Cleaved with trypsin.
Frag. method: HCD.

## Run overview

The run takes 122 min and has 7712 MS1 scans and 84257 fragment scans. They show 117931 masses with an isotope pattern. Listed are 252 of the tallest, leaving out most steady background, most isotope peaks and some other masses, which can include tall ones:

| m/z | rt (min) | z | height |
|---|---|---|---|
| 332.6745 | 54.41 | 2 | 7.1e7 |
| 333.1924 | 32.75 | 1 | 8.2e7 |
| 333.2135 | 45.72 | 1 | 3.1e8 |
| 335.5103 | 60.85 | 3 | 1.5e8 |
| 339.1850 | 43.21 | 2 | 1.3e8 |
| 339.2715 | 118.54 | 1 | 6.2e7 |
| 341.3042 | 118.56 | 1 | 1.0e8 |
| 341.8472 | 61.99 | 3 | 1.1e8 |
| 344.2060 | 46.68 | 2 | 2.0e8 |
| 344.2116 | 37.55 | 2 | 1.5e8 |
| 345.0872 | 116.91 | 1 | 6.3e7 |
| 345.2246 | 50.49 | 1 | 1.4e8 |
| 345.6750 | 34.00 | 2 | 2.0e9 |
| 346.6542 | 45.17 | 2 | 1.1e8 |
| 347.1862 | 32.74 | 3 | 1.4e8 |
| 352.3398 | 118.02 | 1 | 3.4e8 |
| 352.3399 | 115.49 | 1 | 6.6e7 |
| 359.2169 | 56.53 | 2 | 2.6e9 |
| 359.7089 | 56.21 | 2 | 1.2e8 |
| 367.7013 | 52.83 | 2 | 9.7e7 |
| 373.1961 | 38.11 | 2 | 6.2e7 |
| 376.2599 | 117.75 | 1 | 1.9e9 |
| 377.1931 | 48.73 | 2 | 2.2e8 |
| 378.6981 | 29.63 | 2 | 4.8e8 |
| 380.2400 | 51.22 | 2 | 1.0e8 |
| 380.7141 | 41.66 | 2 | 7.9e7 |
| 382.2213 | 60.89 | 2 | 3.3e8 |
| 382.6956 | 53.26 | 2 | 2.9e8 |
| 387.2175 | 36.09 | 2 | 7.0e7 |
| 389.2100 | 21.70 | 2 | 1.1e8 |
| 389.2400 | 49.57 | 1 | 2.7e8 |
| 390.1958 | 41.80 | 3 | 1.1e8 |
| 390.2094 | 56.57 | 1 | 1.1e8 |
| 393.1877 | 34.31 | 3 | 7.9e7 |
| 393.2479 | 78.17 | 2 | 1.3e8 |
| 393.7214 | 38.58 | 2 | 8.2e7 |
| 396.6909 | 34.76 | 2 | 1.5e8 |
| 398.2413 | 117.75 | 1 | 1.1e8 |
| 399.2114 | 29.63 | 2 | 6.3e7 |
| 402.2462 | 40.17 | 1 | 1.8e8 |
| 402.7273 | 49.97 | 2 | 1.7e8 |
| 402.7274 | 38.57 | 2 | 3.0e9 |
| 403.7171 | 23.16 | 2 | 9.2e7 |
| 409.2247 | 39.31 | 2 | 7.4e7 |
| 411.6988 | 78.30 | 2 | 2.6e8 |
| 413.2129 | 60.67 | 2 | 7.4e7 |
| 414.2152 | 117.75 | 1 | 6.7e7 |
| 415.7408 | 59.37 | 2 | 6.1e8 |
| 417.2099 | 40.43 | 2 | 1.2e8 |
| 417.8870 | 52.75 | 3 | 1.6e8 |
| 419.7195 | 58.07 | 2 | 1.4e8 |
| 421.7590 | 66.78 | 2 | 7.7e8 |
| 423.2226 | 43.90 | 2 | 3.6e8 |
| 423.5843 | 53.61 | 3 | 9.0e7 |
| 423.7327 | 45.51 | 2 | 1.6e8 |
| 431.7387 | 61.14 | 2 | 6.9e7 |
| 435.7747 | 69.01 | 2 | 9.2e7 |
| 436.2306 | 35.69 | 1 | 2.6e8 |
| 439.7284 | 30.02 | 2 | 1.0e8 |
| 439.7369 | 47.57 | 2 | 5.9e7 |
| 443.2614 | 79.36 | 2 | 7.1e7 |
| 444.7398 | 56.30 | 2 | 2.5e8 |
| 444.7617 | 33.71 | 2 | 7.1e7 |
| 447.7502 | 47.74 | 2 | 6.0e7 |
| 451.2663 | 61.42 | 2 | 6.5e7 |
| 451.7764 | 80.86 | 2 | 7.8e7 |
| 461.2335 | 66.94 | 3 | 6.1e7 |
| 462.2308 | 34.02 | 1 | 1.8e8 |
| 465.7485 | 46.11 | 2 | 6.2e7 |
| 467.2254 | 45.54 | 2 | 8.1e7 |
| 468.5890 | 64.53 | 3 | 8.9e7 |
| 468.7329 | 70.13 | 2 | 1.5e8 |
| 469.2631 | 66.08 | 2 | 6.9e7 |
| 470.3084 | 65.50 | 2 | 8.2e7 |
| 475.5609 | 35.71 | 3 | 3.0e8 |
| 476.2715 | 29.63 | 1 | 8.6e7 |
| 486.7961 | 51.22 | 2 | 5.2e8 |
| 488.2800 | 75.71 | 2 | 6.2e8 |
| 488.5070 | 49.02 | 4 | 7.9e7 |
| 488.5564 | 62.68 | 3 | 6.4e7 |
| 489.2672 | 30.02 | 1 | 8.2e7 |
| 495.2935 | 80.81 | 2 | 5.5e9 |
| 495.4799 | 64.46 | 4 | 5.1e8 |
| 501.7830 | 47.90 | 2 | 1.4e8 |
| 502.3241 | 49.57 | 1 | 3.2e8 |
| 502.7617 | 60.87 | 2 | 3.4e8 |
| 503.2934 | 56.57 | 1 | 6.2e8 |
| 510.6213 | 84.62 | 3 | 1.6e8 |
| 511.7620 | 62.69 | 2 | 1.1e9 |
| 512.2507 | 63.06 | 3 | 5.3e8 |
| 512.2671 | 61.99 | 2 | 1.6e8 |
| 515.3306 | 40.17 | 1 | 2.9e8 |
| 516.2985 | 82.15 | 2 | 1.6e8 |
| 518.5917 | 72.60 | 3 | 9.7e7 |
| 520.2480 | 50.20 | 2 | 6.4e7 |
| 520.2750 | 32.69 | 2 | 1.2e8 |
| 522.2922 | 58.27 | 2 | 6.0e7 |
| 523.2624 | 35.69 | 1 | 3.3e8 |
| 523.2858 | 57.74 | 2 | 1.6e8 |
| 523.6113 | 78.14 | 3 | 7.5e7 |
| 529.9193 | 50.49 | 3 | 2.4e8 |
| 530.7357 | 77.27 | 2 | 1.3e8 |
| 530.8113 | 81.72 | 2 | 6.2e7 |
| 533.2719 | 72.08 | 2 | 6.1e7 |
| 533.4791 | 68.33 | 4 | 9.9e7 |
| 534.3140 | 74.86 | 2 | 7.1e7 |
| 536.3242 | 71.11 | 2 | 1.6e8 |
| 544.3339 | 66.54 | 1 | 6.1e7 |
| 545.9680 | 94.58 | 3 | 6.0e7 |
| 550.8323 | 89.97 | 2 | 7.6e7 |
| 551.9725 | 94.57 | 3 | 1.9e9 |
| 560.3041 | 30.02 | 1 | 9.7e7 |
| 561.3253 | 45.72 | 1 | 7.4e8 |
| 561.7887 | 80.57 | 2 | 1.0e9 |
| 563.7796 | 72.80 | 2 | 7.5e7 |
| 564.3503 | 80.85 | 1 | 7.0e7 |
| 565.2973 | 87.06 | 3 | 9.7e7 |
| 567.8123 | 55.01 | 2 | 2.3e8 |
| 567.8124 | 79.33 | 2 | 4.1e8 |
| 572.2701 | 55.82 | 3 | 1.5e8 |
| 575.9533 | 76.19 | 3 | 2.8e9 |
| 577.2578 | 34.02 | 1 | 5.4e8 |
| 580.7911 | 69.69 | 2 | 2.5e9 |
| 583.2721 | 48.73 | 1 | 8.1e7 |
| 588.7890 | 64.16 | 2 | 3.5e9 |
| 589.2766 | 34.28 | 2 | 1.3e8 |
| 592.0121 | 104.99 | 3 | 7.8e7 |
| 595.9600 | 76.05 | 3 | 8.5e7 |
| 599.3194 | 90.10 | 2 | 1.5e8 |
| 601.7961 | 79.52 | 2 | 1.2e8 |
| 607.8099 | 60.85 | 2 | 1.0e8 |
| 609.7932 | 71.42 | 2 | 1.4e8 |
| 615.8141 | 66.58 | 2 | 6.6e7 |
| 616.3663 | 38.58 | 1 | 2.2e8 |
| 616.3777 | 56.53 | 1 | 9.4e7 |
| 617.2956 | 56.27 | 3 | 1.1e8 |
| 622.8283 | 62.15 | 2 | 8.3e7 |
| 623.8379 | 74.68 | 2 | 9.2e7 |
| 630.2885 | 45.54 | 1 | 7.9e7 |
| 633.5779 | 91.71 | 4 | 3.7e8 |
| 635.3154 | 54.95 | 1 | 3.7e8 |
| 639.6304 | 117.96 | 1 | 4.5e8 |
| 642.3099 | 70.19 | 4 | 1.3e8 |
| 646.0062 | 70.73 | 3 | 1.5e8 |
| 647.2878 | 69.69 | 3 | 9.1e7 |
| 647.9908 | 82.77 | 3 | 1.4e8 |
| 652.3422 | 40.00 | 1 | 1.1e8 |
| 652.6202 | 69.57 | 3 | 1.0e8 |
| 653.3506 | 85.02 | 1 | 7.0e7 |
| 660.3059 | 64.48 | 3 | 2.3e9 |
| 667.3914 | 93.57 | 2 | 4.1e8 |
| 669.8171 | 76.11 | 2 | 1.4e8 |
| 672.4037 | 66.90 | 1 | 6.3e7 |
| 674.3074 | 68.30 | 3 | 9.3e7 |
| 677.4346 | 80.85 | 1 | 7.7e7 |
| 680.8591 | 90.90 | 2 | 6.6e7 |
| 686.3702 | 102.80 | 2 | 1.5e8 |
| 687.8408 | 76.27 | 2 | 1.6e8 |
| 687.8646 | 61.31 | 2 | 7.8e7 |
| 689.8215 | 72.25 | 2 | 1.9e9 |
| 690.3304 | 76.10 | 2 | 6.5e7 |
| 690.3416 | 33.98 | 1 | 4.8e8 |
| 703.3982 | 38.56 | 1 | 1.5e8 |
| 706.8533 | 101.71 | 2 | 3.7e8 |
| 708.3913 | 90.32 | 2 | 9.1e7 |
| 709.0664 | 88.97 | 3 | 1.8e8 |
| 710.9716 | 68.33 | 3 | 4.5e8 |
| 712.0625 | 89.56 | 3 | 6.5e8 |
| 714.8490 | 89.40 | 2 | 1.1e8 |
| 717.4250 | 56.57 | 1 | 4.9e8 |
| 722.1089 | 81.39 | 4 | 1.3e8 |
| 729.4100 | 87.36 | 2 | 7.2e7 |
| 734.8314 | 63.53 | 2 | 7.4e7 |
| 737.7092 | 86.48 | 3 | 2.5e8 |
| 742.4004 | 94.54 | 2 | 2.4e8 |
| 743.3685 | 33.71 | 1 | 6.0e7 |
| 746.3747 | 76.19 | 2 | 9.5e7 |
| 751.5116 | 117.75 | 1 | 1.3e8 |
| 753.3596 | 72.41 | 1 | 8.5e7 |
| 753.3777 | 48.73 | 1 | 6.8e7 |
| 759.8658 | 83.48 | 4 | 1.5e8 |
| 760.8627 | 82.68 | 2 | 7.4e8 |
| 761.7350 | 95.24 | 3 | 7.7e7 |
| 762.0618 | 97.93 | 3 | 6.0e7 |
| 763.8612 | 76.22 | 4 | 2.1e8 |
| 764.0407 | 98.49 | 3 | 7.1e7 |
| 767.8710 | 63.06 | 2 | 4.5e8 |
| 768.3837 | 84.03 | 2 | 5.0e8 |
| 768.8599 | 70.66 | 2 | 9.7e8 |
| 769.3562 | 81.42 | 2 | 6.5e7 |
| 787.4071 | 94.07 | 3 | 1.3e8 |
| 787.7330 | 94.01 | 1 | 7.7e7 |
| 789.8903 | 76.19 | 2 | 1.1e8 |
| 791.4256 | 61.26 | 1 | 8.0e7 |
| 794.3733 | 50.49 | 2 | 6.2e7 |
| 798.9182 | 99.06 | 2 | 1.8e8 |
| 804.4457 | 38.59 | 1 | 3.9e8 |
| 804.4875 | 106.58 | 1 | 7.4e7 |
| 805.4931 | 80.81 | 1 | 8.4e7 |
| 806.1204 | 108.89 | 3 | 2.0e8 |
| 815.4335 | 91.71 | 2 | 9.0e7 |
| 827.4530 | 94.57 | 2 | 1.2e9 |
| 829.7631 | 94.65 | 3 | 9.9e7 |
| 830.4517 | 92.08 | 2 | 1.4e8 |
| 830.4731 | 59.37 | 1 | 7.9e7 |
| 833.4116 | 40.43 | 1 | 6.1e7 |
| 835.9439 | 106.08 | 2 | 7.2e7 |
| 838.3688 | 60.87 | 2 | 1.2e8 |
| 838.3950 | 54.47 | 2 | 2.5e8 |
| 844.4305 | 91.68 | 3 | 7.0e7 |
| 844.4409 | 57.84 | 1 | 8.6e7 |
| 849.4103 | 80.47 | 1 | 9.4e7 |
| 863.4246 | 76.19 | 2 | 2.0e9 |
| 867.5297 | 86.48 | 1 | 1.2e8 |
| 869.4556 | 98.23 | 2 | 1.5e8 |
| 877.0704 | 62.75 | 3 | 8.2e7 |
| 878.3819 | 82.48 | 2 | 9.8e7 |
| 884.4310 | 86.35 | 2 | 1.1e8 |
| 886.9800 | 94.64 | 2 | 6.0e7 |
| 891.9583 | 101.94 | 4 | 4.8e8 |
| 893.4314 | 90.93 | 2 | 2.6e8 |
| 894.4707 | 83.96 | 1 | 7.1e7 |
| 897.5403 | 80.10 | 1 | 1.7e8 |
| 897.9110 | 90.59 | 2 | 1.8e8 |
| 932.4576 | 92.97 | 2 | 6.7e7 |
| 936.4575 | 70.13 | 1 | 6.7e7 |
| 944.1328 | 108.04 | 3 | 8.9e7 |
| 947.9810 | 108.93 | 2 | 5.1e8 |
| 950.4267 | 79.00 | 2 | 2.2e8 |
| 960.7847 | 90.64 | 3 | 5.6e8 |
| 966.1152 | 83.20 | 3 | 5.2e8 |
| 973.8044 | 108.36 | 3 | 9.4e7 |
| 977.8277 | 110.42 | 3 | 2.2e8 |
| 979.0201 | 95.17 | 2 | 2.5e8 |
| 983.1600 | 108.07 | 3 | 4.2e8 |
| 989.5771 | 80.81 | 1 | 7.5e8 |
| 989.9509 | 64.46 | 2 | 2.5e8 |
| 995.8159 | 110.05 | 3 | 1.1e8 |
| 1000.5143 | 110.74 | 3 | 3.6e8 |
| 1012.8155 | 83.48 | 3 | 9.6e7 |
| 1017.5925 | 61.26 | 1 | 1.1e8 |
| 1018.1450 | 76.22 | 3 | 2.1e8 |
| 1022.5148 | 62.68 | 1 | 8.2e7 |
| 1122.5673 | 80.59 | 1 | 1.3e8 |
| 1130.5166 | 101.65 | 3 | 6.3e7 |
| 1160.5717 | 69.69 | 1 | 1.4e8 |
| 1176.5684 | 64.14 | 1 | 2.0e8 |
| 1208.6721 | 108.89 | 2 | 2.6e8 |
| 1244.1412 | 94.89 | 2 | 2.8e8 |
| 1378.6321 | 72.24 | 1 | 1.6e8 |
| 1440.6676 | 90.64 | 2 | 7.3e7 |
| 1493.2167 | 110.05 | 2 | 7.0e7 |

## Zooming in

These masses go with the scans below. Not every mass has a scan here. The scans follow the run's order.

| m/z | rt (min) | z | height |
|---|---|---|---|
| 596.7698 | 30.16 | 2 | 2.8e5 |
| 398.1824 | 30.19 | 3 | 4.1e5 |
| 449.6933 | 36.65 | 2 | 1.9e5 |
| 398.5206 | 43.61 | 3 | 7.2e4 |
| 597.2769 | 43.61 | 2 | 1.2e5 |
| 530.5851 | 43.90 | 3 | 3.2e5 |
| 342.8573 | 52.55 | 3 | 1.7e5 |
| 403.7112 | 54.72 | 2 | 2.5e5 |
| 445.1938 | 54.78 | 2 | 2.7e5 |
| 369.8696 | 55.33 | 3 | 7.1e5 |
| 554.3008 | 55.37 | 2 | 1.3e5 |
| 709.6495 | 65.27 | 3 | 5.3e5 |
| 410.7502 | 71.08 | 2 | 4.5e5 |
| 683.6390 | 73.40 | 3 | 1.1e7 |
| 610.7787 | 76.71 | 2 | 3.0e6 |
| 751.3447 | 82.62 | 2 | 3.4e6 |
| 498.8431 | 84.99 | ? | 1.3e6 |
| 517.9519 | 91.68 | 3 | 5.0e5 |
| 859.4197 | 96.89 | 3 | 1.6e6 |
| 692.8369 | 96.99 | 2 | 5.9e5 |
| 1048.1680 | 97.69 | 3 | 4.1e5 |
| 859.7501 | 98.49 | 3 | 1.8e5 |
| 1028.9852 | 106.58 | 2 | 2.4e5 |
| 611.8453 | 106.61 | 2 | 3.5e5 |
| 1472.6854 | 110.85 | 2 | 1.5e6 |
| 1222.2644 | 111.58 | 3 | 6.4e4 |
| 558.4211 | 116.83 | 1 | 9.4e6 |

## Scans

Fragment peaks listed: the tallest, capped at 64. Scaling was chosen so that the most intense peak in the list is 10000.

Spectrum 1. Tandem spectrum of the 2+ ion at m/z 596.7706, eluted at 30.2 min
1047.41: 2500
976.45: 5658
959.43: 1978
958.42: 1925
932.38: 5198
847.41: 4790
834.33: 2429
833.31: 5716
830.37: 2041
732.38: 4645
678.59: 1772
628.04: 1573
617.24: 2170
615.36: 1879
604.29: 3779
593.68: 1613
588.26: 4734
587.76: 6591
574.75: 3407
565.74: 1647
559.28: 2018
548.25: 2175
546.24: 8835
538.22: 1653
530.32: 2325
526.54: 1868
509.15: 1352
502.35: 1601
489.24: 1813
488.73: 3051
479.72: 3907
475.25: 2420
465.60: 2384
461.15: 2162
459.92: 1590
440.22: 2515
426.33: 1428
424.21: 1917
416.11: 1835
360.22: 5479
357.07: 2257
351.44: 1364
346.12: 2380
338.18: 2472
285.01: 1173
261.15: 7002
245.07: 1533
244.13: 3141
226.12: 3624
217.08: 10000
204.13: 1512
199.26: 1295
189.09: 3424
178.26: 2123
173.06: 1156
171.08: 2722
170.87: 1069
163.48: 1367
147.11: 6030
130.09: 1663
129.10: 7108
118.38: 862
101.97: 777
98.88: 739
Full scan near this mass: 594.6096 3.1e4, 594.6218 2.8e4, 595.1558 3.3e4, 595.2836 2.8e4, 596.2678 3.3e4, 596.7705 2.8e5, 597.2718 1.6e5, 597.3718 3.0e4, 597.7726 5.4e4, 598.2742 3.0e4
Annotated peaks:
147.11 y1+
261.15 y2+
360.22 y3+
475.25 y4+
604.29 y5+
732.38 y6+
847.41 y7+
424.21 y7++
976.45 y8+
488.73 y8++
546.24 y9++
217.08 b2+
346.12 b3+
461.15 b4+
833.31 b7+
932.38 b8+
129.10 y1-H2O+
130.09 y1-NH3+
244.13 y2-NH3+
959.43 y8-NH3+
479.72 y8-H2O++
189.09 a2+
587.76 p-H2O++
588.26 p-NH3++
245.07 int. DE
Match: TDEDKEDVNK - 99%

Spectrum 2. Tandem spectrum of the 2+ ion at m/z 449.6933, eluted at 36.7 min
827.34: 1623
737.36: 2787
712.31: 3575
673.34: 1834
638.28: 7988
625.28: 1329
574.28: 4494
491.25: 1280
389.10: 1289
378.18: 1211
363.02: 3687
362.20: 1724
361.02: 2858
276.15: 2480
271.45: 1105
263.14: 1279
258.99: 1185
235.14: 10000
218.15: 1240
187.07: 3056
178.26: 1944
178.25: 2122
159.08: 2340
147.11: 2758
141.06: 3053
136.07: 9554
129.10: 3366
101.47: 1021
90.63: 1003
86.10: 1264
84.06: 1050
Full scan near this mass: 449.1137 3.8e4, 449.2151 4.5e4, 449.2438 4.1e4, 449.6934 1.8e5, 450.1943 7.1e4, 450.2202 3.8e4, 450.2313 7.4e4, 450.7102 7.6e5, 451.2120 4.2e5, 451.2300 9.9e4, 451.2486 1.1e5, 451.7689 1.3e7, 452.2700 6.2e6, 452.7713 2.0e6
Annotated peaks:
147.11 y1+
276.15 y2+
625.28 y5+
712.31 y6+
827.34 y7+
187.07 b2+
129.10 y1-H2O+
159.08 a2+
136.07 imm. Y
Match: ADSGYEEK - 99%

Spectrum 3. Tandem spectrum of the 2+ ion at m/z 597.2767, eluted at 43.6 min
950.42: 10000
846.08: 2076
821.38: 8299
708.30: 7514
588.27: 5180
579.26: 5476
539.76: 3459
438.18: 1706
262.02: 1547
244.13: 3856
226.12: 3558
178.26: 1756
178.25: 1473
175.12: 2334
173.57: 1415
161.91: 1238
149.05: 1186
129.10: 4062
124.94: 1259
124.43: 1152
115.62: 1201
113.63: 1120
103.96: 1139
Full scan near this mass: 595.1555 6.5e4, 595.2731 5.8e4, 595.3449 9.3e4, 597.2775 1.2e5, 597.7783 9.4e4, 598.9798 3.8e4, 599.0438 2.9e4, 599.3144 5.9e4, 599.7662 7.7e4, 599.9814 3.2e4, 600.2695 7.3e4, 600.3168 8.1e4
Annotated peaks:
175.12 y1+
579.26 y4+
708.30 y5+
821.38 y6+
950.42 y7+
539.76 y8++
244.13 b2+
226.12 b2-H2O+
588.27 p-H2O++
Match: DKELETC[+71.0371]ER - 90%

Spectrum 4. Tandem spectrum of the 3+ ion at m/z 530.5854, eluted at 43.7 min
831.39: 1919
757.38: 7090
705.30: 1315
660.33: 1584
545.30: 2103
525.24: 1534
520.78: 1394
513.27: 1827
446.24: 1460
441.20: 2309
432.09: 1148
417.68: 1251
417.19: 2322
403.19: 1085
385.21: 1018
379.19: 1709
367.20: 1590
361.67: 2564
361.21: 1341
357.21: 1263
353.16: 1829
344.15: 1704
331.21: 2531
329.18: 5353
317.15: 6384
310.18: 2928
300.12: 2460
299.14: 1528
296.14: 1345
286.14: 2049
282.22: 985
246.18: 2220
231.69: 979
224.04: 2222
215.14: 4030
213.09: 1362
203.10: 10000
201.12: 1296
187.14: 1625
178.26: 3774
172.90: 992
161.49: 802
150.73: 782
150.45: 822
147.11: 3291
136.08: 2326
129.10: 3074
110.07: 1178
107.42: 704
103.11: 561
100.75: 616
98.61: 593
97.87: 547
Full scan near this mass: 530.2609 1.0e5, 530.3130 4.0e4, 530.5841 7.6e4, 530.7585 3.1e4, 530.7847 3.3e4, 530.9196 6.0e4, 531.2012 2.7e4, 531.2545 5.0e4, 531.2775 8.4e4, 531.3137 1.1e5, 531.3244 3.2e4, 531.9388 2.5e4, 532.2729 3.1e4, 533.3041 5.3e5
Annotated peaks:
331.21 y3+
446.24 y4+
545.30 y5+
660.33 y6+
757.38 y7+
379.19 y7++
353.16 b3+
296.14 b5++
705.30 b6+
417.19 b7++
344.15 b6-H2O++
110.07 imm. H
Match: HNTHTNQPDVDVGR - 99%

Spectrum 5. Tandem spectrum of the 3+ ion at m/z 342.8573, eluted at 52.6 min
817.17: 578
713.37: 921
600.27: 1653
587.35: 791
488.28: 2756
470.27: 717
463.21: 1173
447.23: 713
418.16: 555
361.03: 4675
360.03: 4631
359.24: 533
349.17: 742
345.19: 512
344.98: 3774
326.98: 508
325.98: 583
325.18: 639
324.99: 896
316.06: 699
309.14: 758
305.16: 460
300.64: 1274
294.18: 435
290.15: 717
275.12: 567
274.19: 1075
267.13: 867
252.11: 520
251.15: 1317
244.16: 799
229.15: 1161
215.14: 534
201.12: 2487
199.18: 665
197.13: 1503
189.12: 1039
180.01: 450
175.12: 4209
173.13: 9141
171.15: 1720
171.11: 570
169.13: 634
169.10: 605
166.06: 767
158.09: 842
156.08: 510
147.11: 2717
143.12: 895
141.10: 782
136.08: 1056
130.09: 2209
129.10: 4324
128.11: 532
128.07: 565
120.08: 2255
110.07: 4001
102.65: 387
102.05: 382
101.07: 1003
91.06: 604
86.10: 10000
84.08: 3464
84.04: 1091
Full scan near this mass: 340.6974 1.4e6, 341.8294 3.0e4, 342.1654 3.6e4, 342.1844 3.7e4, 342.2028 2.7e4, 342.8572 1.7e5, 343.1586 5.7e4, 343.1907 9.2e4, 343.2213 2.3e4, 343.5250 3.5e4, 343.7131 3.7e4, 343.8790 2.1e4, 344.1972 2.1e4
Annotated peaks:
147.11 y1+
349.17 y3+
463.21 y4+
600.27 y5+
300.64 y5++
305.16 y8+++
201.12 b2+
129.10 y1-H2O+
130.09 y1-NH3+
173.13 a2+
84.08 imm. K-NH3
86.10 imm. L/I
110.07 imm. H
Match: ISIIHNSDK - 99%

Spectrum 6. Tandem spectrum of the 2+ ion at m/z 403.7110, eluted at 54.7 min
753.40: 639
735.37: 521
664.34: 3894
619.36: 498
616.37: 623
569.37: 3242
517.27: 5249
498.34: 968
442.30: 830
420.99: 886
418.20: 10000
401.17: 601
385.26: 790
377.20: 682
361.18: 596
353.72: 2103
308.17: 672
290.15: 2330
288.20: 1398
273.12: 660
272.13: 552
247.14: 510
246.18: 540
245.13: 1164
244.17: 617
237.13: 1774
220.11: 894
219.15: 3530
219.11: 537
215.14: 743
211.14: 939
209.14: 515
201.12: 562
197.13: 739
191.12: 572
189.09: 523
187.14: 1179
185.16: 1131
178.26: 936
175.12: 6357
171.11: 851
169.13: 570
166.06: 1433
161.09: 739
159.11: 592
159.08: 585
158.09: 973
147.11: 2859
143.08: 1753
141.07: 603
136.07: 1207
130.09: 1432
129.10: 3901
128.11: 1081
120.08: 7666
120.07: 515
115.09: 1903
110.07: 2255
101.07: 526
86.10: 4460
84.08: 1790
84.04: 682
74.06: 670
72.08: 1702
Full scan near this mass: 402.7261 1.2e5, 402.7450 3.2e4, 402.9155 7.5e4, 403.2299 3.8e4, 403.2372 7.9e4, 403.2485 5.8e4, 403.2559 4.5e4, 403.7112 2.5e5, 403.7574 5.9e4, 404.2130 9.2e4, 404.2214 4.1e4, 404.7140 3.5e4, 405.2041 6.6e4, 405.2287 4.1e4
Annotated peaks:
175.12 y1+
361.18 y3+
418.20 y4+
664.34 y6+
735.37 y7+
143.08 b2+
290.15 b3+
517.27 b6+
158.09 y1-NH3+
273.12 y2-NH3+
401.17 y4-NH3+
272.13 b3-H2O+
115.09 a2+
191.12 int. AF-CO
219.11 int. AF
219.15 int. FV-CO
247.14 int. FV
72.08 imm. V
120.08 imm. F
Match: AAFVGADR - 99%

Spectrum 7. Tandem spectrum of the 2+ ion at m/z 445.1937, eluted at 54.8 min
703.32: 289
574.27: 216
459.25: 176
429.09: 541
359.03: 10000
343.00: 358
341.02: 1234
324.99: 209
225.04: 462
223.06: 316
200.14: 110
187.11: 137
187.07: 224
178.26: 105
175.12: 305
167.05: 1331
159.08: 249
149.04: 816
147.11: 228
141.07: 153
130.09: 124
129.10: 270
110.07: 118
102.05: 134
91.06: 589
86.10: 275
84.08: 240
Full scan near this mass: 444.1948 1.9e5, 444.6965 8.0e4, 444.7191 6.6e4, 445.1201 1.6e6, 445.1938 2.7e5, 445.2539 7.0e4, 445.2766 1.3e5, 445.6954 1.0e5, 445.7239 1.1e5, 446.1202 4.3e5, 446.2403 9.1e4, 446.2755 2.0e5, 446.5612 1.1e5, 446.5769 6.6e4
Annotated peaks:
175.12 y1+
459.25 y3+
574.27 y4+
703.32 y5+
187.07 b2+
159.08 a2+
102.05 imm. E
110.07 imm. H
Match: GEEDFHR - 70%

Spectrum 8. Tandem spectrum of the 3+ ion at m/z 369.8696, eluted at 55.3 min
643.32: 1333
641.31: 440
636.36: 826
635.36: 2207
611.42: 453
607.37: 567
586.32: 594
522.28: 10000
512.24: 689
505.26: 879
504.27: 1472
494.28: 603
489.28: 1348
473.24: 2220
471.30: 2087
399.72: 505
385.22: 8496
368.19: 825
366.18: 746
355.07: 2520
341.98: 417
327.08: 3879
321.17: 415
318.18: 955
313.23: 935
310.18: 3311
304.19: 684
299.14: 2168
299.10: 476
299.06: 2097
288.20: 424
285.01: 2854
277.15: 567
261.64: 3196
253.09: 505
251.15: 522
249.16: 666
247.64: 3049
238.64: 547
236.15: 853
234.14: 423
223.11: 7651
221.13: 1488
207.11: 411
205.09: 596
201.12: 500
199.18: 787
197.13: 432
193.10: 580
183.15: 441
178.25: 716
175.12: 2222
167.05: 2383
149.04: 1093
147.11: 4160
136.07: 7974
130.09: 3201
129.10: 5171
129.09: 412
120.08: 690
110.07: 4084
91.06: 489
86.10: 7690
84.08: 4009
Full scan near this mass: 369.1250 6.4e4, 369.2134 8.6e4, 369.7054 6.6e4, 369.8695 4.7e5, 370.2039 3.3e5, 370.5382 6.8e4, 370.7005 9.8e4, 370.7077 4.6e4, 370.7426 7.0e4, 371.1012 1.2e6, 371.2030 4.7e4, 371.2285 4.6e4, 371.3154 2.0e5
Annotated peaks:
147.11 y1+
310.18 y2+
473.24 y3+
586.32 y4+
385.22 b3+
522.28 b4+
261.64 b4++
635.36 b5+
318.18 b5++
399.72 b6++
129.10 y1-H2O+
130.09 y1-NH3+
368.19 b3-NH3+
504.27 b4-H2O+
494.28 a4+
607.37 a5+
249.16 int. IY-CO
251.15 int. HI
253.09 int. DH
277.15 int. IY
366.18 int. LDH
84.08 imm. K-NH3
86.10 imm. L/I
110.07 imm. H
136.07 imm. Y
Match: RLDHIYYK - 99%

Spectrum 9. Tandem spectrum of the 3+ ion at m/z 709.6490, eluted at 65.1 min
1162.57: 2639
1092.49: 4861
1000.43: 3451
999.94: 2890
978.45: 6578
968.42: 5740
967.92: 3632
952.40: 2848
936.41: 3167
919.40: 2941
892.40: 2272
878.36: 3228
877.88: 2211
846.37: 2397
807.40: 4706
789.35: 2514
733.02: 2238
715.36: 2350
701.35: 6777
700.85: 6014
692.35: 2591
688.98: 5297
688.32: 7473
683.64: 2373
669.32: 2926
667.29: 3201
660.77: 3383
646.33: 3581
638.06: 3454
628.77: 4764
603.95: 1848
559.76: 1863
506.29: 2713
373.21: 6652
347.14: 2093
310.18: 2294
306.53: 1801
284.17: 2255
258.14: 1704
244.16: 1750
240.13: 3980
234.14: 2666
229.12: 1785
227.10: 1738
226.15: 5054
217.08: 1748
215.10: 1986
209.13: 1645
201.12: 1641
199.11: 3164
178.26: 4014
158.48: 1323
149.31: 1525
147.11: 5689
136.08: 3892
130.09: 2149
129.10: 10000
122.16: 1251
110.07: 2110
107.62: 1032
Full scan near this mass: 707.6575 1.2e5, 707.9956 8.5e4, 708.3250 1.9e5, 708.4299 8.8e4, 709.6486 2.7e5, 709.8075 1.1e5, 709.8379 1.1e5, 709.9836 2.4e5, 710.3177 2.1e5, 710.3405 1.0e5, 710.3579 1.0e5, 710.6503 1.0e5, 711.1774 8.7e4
Annotated peaks:
147.11 y1+
373.21 y3+
715.36 y6+
660.77 y10++
999.94 y16++
226.15 b2+
807.40 b7+
559.76 b9++
877.88 b14++
129.10 y1-H2O+
130.09 y1-NH3+
258.14 y2-H2O+
628.77 y10-CH4SO++
967.92 y16-CH4SO++
209.13 b2-NH3+
310.18 b3-NH3+
688.32 p-CH4SO+++
110.07 imm. H
Match: KPTAFFDC[+71.0371]HM[+15.9949]M[+15.9949]VENPEK - 90%

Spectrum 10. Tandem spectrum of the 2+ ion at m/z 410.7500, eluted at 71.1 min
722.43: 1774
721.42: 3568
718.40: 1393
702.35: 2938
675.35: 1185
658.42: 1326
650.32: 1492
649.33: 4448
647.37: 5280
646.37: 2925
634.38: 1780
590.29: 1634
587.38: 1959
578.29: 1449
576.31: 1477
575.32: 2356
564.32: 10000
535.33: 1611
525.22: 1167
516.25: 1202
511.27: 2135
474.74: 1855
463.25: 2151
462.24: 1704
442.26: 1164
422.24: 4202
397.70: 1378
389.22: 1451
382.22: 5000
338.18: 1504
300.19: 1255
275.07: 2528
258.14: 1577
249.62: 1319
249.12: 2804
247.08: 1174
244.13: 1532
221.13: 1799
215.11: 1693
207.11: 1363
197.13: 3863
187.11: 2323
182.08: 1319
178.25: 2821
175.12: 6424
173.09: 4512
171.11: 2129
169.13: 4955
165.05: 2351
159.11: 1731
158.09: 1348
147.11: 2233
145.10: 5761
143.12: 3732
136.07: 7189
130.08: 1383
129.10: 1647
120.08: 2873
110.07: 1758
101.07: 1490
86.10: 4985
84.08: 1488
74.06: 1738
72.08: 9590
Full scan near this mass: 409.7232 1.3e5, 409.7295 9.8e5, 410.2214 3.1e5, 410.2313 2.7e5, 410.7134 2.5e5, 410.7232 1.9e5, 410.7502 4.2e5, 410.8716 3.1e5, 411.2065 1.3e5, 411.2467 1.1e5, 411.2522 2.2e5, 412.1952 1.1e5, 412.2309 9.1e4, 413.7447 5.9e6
Annotated peaks:
147.11 y1+
422.24 y3+
535.33 y4+
634.38 y5+
721.42 y6+
187.11 b2+
129.10 y1-H2O+
130.08 y1-NH3+
258.14 y2-NH3+
159.11 a2+
389.22 int. IFQ
72.08 imm. V
84.08 imm. K-NH3
86.10 imm. L/I
101.07 imm. Q
120.08 imm. F
Match: VSVIFQK - 95%

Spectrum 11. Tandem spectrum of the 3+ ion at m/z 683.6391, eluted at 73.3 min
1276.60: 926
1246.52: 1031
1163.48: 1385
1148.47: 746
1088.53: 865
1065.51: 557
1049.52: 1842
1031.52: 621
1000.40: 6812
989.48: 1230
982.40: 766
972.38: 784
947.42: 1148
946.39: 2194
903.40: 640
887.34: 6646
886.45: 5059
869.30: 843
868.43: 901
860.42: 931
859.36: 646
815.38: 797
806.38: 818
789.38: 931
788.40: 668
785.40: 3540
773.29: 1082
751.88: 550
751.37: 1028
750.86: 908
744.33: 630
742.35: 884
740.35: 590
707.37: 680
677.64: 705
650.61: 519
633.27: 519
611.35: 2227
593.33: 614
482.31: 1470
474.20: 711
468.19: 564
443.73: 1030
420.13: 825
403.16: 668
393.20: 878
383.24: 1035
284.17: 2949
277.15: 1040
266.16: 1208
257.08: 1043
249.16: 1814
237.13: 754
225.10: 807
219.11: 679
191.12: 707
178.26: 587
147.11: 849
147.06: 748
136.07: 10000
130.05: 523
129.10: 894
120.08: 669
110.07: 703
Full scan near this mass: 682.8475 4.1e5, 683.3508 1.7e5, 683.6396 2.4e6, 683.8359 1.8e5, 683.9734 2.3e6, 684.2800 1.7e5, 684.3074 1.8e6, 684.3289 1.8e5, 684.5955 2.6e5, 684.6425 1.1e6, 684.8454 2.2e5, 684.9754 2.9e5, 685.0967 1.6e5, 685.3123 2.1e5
Annotated peaks: none
Match: no confident match

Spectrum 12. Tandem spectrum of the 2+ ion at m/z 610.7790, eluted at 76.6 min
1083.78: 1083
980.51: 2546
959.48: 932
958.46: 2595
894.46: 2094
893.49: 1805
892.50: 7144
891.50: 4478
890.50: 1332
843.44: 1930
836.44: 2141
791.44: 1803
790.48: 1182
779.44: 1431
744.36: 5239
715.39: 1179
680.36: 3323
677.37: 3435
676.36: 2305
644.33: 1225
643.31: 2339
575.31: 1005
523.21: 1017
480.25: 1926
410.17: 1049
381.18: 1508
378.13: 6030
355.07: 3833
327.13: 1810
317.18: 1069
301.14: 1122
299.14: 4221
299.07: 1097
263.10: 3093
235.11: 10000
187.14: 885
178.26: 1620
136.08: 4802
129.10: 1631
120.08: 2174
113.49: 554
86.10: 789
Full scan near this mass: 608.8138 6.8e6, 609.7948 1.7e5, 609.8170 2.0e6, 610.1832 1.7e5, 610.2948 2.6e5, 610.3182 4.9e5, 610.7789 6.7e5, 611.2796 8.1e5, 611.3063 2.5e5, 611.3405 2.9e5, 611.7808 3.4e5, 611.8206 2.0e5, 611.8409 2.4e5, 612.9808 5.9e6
Annotated peaks:
381.18 y3+
480.25 y4+
643.31 y5+
744.36 y6+
843.44 y7+
958.46 y8+
263.10 b2+
378.13 b3+
129.10 y1-H2O+
680.36 y6-CH4SO+
894.46 y8-CH4SO+
235.11 a2+
120.08 imm. F
136.08 imm. Y
Match: DFDVTYVM[Oxidation]SK - 99%

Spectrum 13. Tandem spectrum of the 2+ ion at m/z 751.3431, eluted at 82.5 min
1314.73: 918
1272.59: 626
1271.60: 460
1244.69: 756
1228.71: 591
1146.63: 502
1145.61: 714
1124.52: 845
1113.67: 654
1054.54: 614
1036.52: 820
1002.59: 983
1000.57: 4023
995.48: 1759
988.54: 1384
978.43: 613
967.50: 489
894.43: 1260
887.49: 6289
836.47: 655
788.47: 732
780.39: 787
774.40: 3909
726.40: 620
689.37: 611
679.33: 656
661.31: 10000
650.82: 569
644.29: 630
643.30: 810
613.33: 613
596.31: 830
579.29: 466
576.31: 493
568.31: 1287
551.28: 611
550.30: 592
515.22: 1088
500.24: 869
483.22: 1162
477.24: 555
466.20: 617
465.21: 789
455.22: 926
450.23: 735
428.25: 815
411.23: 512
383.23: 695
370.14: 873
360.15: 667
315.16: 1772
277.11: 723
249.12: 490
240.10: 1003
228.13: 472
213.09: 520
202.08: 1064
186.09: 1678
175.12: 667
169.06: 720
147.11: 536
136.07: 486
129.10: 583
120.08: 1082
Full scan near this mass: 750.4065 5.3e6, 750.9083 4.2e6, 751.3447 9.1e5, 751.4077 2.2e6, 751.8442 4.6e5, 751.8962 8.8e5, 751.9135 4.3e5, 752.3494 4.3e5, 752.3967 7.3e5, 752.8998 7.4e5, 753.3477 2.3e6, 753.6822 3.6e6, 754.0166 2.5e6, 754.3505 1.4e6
Annotated peaks:
175.12 y1+
550.30 y4+
679.33 y5+
780.39 y6+
894.43 y7+
995.48 y8+
1124.52 y9+
1271.60 y10+
213.09 b2-H2O+
360.15 b3-H2O+
120.08 imm. F
Match: ETFETNTEFLDR - 90%
Probable second peptide in the scan: GQSNLILLPNSTDK, 2+, precursor 750.41. Ions: y1+ 147.11, b2+ 186.09, b6+ 613.33, y6+ 661.31, y7+ 774.40, y8+ 887.49, y9+ 1000.57, y12+ 1314.73

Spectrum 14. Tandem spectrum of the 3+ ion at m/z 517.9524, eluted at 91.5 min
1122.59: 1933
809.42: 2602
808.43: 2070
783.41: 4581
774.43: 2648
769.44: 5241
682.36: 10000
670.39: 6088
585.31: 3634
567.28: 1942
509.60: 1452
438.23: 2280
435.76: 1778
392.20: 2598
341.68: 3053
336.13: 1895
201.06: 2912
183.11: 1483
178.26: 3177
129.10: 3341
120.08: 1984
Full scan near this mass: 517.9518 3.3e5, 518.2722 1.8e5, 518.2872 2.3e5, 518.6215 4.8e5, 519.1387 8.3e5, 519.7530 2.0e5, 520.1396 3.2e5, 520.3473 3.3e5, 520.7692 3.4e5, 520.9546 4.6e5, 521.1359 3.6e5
Annotated peaks:
438.23 y4+
585.31 y5+
682.36 y6+
341.68 y6++
783.41 y7+
392.20 y7++
670.39 b6+
769.44 b7+
129.10 y1-H2O+
567.28 y5-H2O+
120.08 imm. F
Match: LKGEELVTPFGSFK - 90%

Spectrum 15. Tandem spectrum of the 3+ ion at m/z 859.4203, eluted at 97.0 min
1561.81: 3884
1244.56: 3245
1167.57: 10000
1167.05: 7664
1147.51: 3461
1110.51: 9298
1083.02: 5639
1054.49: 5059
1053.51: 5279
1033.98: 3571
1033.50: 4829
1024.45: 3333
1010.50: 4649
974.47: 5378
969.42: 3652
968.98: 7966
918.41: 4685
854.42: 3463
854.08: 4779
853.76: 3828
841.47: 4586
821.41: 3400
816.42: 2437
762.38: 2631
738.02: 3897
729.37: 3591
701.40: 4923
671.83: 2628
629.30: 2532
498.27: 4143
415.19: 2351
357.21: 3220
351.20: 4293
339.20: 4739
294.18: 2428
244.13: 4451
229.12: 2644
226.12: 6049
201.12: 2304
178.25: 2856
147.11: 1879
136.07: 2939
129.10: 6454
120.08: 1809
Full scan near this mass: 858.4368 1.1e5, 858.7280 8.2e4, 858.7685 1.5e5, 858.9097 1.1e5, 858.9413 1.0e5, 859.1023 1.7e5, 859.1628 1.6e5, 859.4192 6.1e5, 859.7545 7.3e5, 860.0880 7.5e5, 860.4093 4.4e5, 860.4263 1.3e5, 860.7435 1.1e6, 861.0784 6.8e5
Annotated peaks:
147.11 y1+
294.18 y2+
351.20 y3+
498.27 y4+
974.47 y15++
1053.51 y17++
1110.51 y18++
1167.05 y19++
244.13 b2+
357.21 b3+
841.47 b8+
129.10 y1-H2O+
226.12 b2-H2O+
339.20 b3-H2O+
853.76 p-NH3+++
120.08 imm. F
136.07 imm. Y
Match: DKLNSAIVYDRDFQYSYFGFK - 90%

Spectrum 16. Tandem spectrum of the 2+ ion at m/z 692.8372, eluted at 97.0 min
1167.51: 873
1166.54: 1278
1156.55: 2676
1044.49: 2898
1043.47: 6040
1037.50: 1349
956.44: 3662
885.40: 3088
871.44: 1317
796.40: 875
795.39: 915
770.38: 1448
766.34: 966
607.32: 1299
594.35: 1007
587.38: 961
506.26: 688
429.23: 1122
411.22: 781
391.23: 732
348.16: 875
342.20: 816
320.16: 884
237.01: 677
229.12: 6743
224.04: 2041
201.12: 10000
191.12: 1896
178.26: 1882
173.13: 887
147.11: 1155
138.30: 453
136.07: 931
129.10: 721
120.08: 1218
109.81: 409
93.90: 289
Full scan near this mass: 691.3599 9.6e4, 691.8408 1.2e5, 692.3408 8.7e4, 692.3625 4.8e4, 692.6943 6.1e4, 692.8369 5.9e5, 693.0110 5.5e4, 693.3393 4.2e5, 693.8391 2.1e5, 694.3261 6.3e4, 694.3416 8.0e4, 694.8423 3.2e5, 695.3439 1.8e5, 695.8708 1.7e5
Annotated peaks:
147.11 y1+
391.23 y3+
506.26 y4+
607.32 y5+
770.38 y6+
885.40 y7+
956.44 y8+
1043.47 y9+
1156.55 y10+
229.12 b2+
342.20 b3+
429.23 b4+
129.10 y1-H2O+
411.22 b4-H2O+
201.12 a2+
136.07 imm. Y
Match: DILSADYTDIMK - 99%

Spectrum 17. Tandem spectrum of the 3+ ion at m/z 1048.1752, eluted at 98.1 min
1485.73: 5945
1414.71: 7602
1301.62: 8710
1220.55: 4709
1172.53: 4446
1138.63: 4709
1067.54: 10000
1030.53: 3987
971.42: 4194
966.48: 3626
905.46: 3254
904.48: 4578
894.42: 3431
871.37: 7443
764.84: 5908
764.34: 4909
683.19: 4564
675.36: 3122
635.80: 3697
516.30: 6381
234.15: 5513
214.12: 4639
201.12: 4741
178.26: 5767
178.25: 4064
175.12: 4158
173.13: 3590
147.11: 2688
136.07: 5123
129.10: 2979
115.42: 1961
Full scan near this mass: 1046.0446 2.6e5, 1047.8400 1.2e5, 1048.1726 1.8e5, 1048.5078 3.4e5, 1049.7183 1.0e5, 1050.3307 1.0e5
Annotated peaks:
147.11 y1+
234.15 y2+
904.48 y9+
1067.54 y10+
1301.62 y12+
1414.71 y13+
201.12 b2+
129.10 y1-H2O+
173.13 a2+
136.07 imm. Y
Match: SLPPTHPDYYPTTQELSFYSVAQDAVSK as its M+1 isotope - 90%

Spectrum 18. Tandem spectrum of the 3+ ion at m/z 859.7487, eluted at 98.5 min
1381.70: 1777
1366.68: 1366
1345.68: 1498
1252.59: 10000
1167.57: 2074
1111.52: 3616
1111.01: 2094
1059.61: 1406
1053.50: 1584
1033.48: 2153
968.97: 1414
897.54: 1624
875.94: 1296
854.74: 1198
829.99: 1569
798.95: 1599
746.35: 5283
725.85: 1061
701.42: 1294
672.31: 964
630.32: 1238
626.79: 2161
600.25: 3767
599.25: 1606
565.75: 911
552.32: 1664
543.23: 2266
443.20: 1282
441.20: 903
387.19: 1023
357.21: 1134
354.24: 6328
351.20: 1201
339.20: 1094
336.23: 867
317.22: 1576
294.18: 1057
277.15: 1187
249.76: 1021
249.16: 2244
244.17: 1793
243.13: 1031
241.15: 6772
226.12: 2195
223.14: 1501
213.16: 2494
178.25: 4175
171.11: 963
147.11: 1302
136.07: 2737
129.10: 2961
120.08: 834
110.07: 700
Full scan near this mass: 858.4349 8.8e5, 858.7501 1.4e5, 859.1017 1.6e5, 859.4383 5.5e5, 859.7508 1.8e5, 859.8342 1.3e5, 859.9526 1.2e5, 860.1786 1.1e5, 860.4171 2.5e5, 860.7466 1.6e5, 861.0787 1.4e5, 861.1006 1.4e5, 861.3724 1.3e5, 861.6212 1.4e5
Relative to scan 15, the neutral mass is about 0.99 Da heavier. Shared peaks include that scan's b3+, y1+, y2+, y3+ and y17++. Moved by the same mass, divided by the ion's charge: scan 15's y18++ to 1111.01.
Annotated peaks:
147.11 y1+
294.18 y2+
351.20 y3+
1053.50 y17++
1111.01 y18++
1167.57 y19++
357.21 b3+
630.32 b6+
129.10 y1-H2O+
277.15 y2-NH3+
226.12 b2-H2O+
339.20 b3-H2O+
120.08 imm. F
136.07 imm. Y
1111.52 y18++ iso1
Match: DKLN[Deamidated]SAIVYDRDFQYSYFGFK - 90%

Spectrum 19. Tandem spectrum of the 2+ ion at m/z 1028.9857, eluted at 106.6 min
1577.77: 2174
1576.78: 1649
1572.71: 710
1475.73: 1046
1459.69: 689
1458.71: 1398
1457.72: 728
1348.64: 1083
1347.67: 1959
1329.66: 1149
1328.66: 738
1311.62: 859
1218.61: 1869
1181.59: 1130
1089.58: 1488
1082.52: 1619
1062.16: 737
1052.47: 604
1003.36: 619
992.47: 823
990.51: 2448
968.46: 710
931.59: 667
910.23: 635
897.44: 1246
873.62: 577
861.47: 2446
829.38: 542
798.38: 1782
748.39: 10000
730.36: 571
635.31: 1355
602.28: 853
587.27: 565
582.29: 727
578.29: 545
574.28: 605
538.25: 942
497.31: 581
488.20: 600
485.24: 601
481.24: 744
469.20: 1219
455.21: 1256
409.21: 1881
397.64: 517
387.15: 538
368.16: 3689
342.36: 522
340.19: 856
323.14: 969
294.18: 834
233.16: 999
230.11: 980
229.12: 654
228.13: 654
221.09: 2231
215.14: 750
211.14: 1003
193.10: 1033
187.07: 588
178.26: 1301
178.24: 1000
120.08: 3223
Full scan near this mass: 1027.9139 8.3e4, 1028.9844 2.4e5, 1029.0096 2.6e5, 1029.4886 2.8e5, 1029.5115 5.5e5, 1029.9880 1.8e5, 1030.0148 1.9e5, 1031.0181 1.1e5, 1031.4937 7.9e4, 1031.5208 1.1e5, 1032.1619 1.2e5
Annotated peaks:
578.29 y5+
635.31 y6+
798.38 y7+
897.44 y8+
1082.52 y10+
1181.59 y11+
1328.66 y12+
1457.72 y13+
1572.71 y14+
187.07 b2+
485.24 b5+
582.29 y11-H2O++
1311.62 y12-NH3+
120.08 imm. F
1329.66 y12+ iso1
Match: DAINADEFVNAVYGSTGWK - 99%

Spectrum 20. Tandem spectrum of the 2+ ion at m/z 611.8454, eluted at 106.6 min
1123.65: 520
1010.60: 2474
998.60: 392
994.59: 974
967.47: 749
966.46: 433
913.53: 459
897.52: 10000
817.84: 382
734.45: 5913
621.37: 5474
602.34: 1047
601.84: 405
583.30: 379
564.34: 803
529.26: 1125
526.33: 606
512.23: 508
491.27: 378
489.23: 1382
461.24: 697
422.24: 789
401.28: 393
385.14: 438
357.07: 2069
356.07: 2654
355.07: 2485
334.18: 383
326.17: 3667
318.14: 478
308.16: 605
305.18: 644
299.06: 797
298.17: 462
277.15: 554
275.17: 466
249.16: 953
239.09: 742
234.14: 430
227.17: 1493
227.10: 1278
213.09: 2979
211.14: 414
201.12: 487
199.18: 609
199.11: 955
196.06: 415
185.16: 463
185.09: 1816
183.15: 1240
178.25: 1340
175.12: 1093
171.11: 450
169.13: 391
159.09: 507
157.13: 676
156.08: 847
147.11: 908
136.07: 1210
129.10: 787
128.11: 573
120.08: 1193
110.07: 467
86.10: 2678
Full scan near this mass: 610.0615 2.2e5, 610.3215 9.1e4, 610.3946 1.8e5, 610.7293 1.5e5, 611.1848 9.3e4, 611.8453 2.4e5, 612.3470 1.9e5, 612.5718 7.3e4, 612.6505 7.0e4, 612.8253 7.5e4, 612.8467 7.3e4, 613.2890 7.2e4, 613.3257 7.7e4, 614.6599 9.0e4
Annotated peaks:
175.12 y1+
401.28 y3+
564.34 y4+
621.37 y5+
734.45 y6+
897.52 y7+
1010.60 y8+
213.09 b2+
326.17 b3+
489.23 b4+
308.16 b3-H2O+
185.09 a2+
298.17 a3+
461.24 a4+
171.11 int. LG
183.15 int. PI-CO
199.18 int. LL-CO
211.14 int. PI
227.17 int. LL
249.16 int. IY-CO
277.15 int. IY
334.18 int. YLG
86.10 imm. L/I
136.07 imm. Y
Match: DPIYLGYLLR - 99%

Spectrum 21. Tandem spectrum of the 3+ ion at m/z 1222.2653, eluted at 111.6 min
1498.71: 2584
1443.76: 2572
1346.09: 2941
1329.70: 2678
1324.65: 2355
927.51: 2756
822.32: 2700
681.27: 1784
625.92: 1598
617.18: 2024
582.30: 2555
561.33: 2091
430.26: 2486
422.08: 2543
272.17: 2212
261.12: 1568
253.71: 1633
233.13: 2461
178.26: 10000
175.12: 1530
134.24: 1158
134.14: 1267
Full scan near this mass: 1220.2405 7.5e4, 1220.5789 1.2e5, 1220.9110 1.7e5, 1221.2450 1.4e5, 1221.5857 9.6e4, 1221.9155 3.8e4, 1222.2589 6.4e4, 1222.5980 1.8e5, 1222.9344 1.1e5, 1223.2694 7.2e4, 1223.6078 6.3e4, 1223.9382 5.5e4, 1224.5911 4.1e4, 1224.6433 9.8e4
Annotated peaks:
430.26 y4+
927.51 y9+
1329.70 y13+
1443.76 y14+
822.32 b7+
Match: DAEYDEVVEIDLNTLEPYINGPFTPDLATPVSK - 60%

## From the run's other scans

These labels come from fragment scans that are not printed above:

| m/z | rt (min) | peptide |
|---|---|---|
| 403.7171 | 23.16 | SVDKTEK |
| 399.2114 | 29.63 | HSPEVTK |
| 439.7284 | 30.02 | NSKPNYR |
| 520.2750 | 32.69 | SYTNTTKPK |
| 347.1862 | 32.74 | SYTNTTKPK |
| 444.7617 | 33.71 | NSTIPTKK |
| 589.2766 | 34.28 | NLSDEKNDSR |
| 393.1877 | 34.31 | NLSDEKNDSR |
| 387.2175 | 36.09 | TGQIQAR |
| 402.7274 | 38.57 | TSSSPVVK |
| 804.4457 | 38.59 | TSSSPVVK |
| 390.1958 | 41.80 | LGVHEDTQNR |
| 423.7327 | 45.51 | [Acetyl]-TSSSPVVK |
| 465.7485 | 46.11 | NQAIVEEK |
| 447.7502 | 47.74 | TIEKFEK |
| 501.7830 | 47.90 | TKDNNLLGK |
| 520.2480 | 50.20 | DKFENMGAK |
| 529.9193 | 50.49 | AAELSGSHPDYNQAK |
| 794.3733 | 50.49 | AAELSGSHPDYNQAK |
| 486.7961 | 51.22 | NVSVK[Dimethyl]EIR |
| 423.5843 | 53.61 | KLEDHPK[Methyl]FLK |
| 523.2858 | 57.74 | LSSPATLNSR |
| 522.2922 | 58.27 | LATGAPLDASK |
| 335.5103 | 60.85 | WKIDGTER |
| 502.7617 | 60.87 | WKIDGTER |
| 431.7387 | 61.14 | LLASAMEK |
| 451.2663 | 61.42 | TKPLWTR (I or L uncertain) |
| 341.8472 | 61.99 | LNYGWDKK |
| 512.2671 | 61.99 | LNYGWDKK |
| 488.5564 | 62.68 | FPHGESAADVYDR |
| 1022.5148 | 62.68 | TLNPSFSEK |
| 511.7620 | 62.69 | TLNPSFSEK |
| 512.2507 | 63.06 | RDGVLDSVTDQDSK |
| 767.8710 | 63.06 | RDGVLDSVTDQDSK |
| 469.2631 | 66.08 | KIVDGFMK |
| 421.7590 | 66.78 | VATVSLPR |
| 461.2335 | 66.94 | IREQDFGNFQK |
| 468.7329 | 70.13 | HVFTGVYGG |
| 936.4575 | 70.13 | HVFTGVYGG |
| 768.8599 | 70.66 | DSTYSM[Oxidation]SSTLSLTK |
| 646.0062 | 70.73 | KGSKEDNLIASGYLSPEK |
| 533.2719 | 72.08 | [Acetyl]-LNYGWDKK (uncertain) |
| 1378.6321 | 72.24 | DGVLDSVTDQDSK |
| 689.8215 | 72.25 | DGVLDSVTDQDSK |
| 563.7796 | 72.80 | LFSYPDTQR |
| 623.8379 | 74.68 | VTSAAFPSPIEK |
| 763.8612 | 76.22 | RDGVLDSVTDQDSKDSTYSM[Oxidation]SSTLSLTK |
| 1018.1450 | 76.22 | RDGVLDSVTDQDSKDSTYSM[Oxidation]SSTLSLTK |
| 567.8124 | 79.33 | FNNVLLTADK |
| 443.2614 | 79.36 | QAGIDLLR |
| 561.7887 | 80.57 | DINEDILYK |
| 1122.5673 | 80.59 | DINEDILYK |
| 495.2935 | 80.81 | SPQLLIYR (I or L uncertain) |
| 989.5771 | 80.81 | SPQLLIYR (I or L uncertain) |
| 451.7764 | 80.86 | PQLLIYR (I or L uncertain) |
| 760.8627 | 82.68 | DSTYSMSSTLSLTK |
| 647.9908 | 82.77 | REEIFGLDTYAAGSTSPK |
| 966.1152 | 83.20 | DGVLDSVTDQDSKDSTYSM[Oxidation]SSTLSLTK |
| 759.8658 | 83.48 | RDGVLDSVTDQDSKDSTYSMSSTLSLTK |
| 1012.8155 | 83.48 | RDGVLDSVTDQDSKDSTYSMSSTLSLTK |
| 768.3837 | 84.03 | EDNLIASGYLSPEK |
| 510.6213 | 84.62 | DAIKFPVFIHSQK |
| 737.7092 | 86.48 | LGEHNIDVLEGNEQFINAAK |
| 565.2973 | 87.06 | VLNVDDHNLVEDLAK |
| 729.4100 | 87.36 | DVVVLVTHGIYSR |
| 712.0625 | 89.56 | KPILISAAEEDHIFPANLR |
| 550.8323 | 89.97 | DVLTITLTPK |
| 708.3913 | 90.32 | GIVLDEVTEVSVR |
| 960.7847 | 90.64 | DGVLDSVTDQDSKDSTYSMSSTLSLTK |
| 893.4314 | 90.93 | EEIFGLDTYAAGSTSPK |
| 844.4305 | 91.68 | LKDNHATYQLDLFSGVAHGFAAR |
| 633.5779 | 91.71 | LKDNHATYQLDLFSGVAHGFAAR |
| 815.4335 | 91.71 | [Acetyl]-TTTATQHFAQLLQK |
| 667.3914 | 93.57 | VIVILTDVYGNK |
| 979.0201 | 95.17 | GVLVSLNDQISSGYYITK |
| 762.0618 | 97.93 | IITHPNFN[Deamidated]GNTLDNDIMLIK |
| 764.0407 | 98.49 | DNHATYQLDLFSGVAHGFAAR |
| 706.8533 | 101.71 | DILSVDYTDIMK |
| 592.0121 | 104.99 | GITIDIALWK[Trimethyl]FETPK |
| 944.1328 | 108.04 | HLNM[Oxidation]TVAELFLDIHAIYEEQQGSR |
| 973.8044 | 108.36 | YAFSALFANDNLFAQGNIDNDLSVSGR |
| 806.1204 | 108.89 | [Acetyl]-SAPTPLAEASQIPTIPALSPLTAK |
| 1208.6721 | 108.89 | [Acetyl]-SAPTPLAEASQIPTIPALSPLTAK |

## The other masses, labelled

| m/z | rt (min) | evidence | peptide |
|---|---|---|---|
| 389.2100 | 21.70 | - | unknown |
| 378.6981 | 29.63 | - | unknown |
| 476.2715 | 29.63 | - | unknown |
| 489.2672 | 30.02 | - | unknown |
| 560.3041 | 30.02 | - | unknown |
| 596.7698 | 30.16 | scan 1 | TDEDKEDVNK |
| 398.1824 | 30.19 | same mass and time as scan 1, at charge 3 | TDEDKEDVNK |
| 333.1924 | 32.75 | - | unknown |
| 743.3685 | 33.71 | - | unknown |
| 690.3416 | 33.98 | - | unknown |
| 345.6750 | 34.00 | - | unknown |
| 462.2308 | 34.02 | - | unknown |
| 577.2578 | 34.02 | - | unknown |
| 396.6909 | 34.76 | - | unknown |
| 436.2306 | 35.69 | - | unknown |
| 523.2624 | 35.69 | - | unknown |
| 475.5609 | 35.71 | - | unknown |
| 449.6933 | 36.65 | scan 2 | ADSGYEEK |
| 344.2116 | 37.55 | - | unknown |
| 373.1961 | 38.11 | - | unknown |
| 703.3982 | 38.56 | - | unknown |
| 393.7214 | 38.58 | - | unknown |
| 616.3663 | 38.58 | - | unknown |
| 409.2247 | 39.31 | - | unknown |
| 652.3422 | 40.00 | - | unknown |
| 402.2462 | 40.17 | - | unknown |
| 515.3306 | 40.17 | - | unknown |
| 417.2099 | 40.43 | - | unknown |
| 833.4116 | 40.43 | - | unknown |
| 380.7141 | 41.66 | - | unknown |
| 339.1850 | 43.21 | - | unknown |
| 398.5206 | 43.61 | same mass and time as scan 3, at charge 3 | DKELETC[+71.0371]ER |
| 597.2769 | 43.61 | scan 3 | DKELETC[+71.0371]ER |
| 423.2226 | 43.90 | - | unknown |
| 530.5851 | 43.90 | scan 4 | HNTHTNQPDVDVGR |
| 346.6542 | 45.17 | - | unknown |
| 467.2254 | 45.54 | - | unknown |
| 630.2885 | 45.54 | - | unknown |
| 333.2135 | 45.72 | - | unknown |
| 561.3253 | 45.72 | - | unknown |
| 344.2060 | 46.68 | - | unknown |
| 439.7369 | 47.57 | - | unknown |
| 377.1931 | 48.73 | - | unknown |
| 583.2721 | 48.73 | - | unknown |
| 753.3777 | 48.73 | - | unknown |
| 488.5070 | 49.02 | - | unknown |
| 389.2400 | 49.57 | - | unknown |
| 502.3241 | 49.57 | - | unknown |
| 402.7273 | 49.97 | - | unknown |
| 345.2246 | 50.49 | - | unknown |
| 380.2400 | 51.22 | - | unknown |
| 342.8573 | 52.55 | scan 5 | ISIIHNSDK |
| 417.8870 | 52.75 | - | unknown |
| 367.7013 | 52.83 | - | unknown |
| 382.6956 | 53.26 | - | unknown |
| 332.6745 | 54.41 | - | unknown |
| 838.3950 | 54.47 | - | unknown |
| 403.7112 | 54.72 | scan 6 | AAFVGADR |
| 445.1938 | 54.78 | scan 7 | GEEDFHR (uncertain) |
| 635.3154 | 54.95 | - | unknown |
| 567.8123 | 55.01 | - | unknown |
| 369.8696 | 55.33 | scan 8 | RLDHIYYK |
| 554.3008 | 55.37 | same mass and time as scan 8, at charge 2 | RLDHIYYK |
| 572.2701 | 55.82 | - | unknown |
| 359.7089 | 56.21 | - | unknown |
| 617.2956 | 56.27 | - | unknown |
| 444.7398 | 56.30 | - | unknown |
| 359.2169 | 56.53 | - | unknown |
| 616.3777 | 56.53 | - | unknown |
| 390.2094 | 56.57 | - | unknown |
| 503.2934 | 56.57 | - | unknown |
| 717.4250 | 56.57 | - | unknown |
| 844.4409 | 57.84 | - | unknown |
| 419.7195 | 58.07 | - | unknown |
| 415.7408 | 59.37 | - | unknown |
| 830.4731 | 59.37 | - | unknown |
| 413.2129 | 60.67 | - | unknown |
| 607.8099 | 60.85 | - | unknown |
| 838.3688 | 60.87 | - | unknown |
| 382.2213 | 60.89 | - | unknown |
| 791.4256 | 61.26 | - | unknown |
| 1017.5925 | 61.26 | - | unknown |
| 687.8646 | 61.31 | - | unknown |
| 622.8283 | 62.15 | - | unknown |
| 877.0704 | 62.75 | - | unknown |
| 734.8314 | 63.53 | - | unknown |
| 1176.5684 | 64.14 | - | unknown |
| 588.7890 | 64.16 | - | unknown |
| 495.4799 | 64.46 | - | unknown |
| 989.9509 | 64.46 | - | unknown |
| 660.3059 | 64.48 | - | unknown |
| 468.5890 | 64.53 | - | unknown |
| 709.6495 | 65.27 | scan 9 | KPTAFFDC[+71.0371]HM[+15.9949]M[+15.9949]VENPEK |
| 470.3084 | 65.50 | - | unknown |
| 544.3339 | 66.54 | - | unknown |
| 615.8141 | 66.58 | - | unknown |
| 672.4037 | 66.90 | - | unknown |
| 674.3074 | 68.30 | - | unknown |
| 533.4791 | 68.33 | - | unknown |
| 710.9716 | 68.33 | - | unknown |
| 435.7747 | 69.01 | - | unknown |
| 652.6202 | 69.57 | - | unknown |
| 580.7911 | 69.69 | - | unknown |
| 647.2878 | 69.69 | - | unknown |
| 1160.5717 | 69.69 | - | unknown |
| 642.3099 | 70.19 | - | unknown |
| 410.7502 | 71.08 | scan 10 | VSVIFQK |
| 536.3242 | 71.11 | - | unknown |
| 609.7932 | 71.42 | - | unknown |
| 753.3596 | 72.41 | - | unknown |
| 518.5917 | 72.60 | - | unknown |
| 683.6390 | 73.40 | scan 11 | unknown |
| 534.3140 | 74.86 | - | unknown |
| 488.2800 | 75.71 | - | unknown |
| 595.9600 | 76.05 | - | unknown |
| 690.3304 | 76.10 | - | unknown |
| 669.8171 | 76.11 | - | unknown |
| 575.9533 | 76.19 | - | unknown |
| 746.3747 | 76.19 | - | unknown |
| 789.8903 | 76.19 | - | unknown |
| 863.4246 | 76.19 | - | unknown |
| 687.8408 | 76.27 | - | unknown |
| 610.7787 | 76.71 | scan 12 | DFDVTYVM[Oxidation]SK |
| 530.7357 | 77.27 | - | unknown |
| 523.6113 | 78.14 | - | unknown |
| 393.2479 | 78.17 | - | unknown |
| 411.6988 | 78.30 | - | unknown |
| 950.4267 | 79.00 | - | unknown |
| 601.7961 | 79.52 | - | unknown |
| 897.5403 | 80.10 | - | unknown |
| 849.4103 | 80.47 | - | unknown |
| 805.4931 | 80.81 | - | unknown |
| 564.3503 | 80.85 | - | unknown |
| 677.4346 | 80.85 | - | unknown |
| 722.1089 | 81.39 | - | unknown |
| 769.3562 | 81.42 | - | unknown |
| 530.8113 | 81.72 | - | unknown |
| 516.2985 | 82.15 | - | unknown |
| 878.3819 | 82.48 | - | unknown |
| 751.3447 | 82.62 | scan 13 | ETFETNTEFLDR |
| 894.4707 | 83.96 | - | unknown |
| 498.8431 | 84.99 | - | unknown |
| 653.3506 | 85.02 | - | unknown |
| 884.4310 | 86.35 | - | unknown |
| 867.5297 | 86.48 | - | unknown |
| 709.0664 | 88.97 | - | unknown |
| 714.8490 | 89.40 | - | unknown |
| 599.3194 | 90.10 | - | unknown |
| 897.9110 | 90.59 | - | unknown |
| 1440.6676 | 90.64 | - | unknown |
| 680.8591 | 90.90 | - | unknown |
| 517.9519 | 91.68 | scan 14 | LKGEELVTPFGSFK |
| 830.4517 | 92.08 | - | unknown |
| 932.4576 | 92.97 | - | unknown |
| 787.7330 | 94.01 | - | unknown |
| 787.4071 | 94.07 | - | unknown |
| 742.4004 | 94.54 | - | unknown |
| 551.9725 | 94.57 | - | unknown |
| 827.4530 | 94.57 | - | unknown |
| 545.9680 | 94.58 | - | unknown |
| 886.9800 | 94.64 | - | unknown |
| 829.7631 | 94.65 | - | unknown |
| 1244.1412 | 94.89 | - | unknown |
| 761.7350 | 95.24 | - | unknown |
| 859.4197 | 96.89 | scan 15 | DKLNSAIVYDRDFQYSYFGFK |
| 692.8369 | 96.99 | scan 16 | DILSADYTDIMK |
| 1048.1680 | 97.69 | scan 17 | SLPPTHPDYYPTTQELSFYSVAQDAVSK as its M+1 isotope |
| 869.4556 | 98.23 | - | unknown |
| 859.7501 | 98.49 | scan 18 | DKLN[Deamidated]SAIVYDRDFQYSYFGFK |
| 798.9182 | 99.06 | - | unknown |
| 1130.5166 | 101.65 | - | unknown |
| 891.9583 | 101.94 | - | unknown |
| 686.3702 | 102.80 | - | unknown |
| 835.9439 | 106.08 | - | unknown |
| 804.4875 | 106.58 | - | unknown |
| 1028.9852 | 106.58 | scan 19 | DAINADEFVNAVYGSTGWK |
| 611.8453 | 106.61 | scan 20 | DPIYLGYLLR |
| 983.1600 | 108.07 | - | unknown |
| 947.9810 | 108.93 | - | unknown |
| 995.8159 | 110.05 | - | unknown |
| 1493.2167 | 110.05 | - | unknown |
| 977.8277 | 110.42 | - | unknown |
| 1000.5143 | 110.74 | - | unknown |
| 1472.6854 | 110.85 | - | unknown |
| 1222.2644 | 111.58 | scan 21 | DAEYDEVVEIDLNTLEPYINGPFTPDLATPVSK (uncertain) |
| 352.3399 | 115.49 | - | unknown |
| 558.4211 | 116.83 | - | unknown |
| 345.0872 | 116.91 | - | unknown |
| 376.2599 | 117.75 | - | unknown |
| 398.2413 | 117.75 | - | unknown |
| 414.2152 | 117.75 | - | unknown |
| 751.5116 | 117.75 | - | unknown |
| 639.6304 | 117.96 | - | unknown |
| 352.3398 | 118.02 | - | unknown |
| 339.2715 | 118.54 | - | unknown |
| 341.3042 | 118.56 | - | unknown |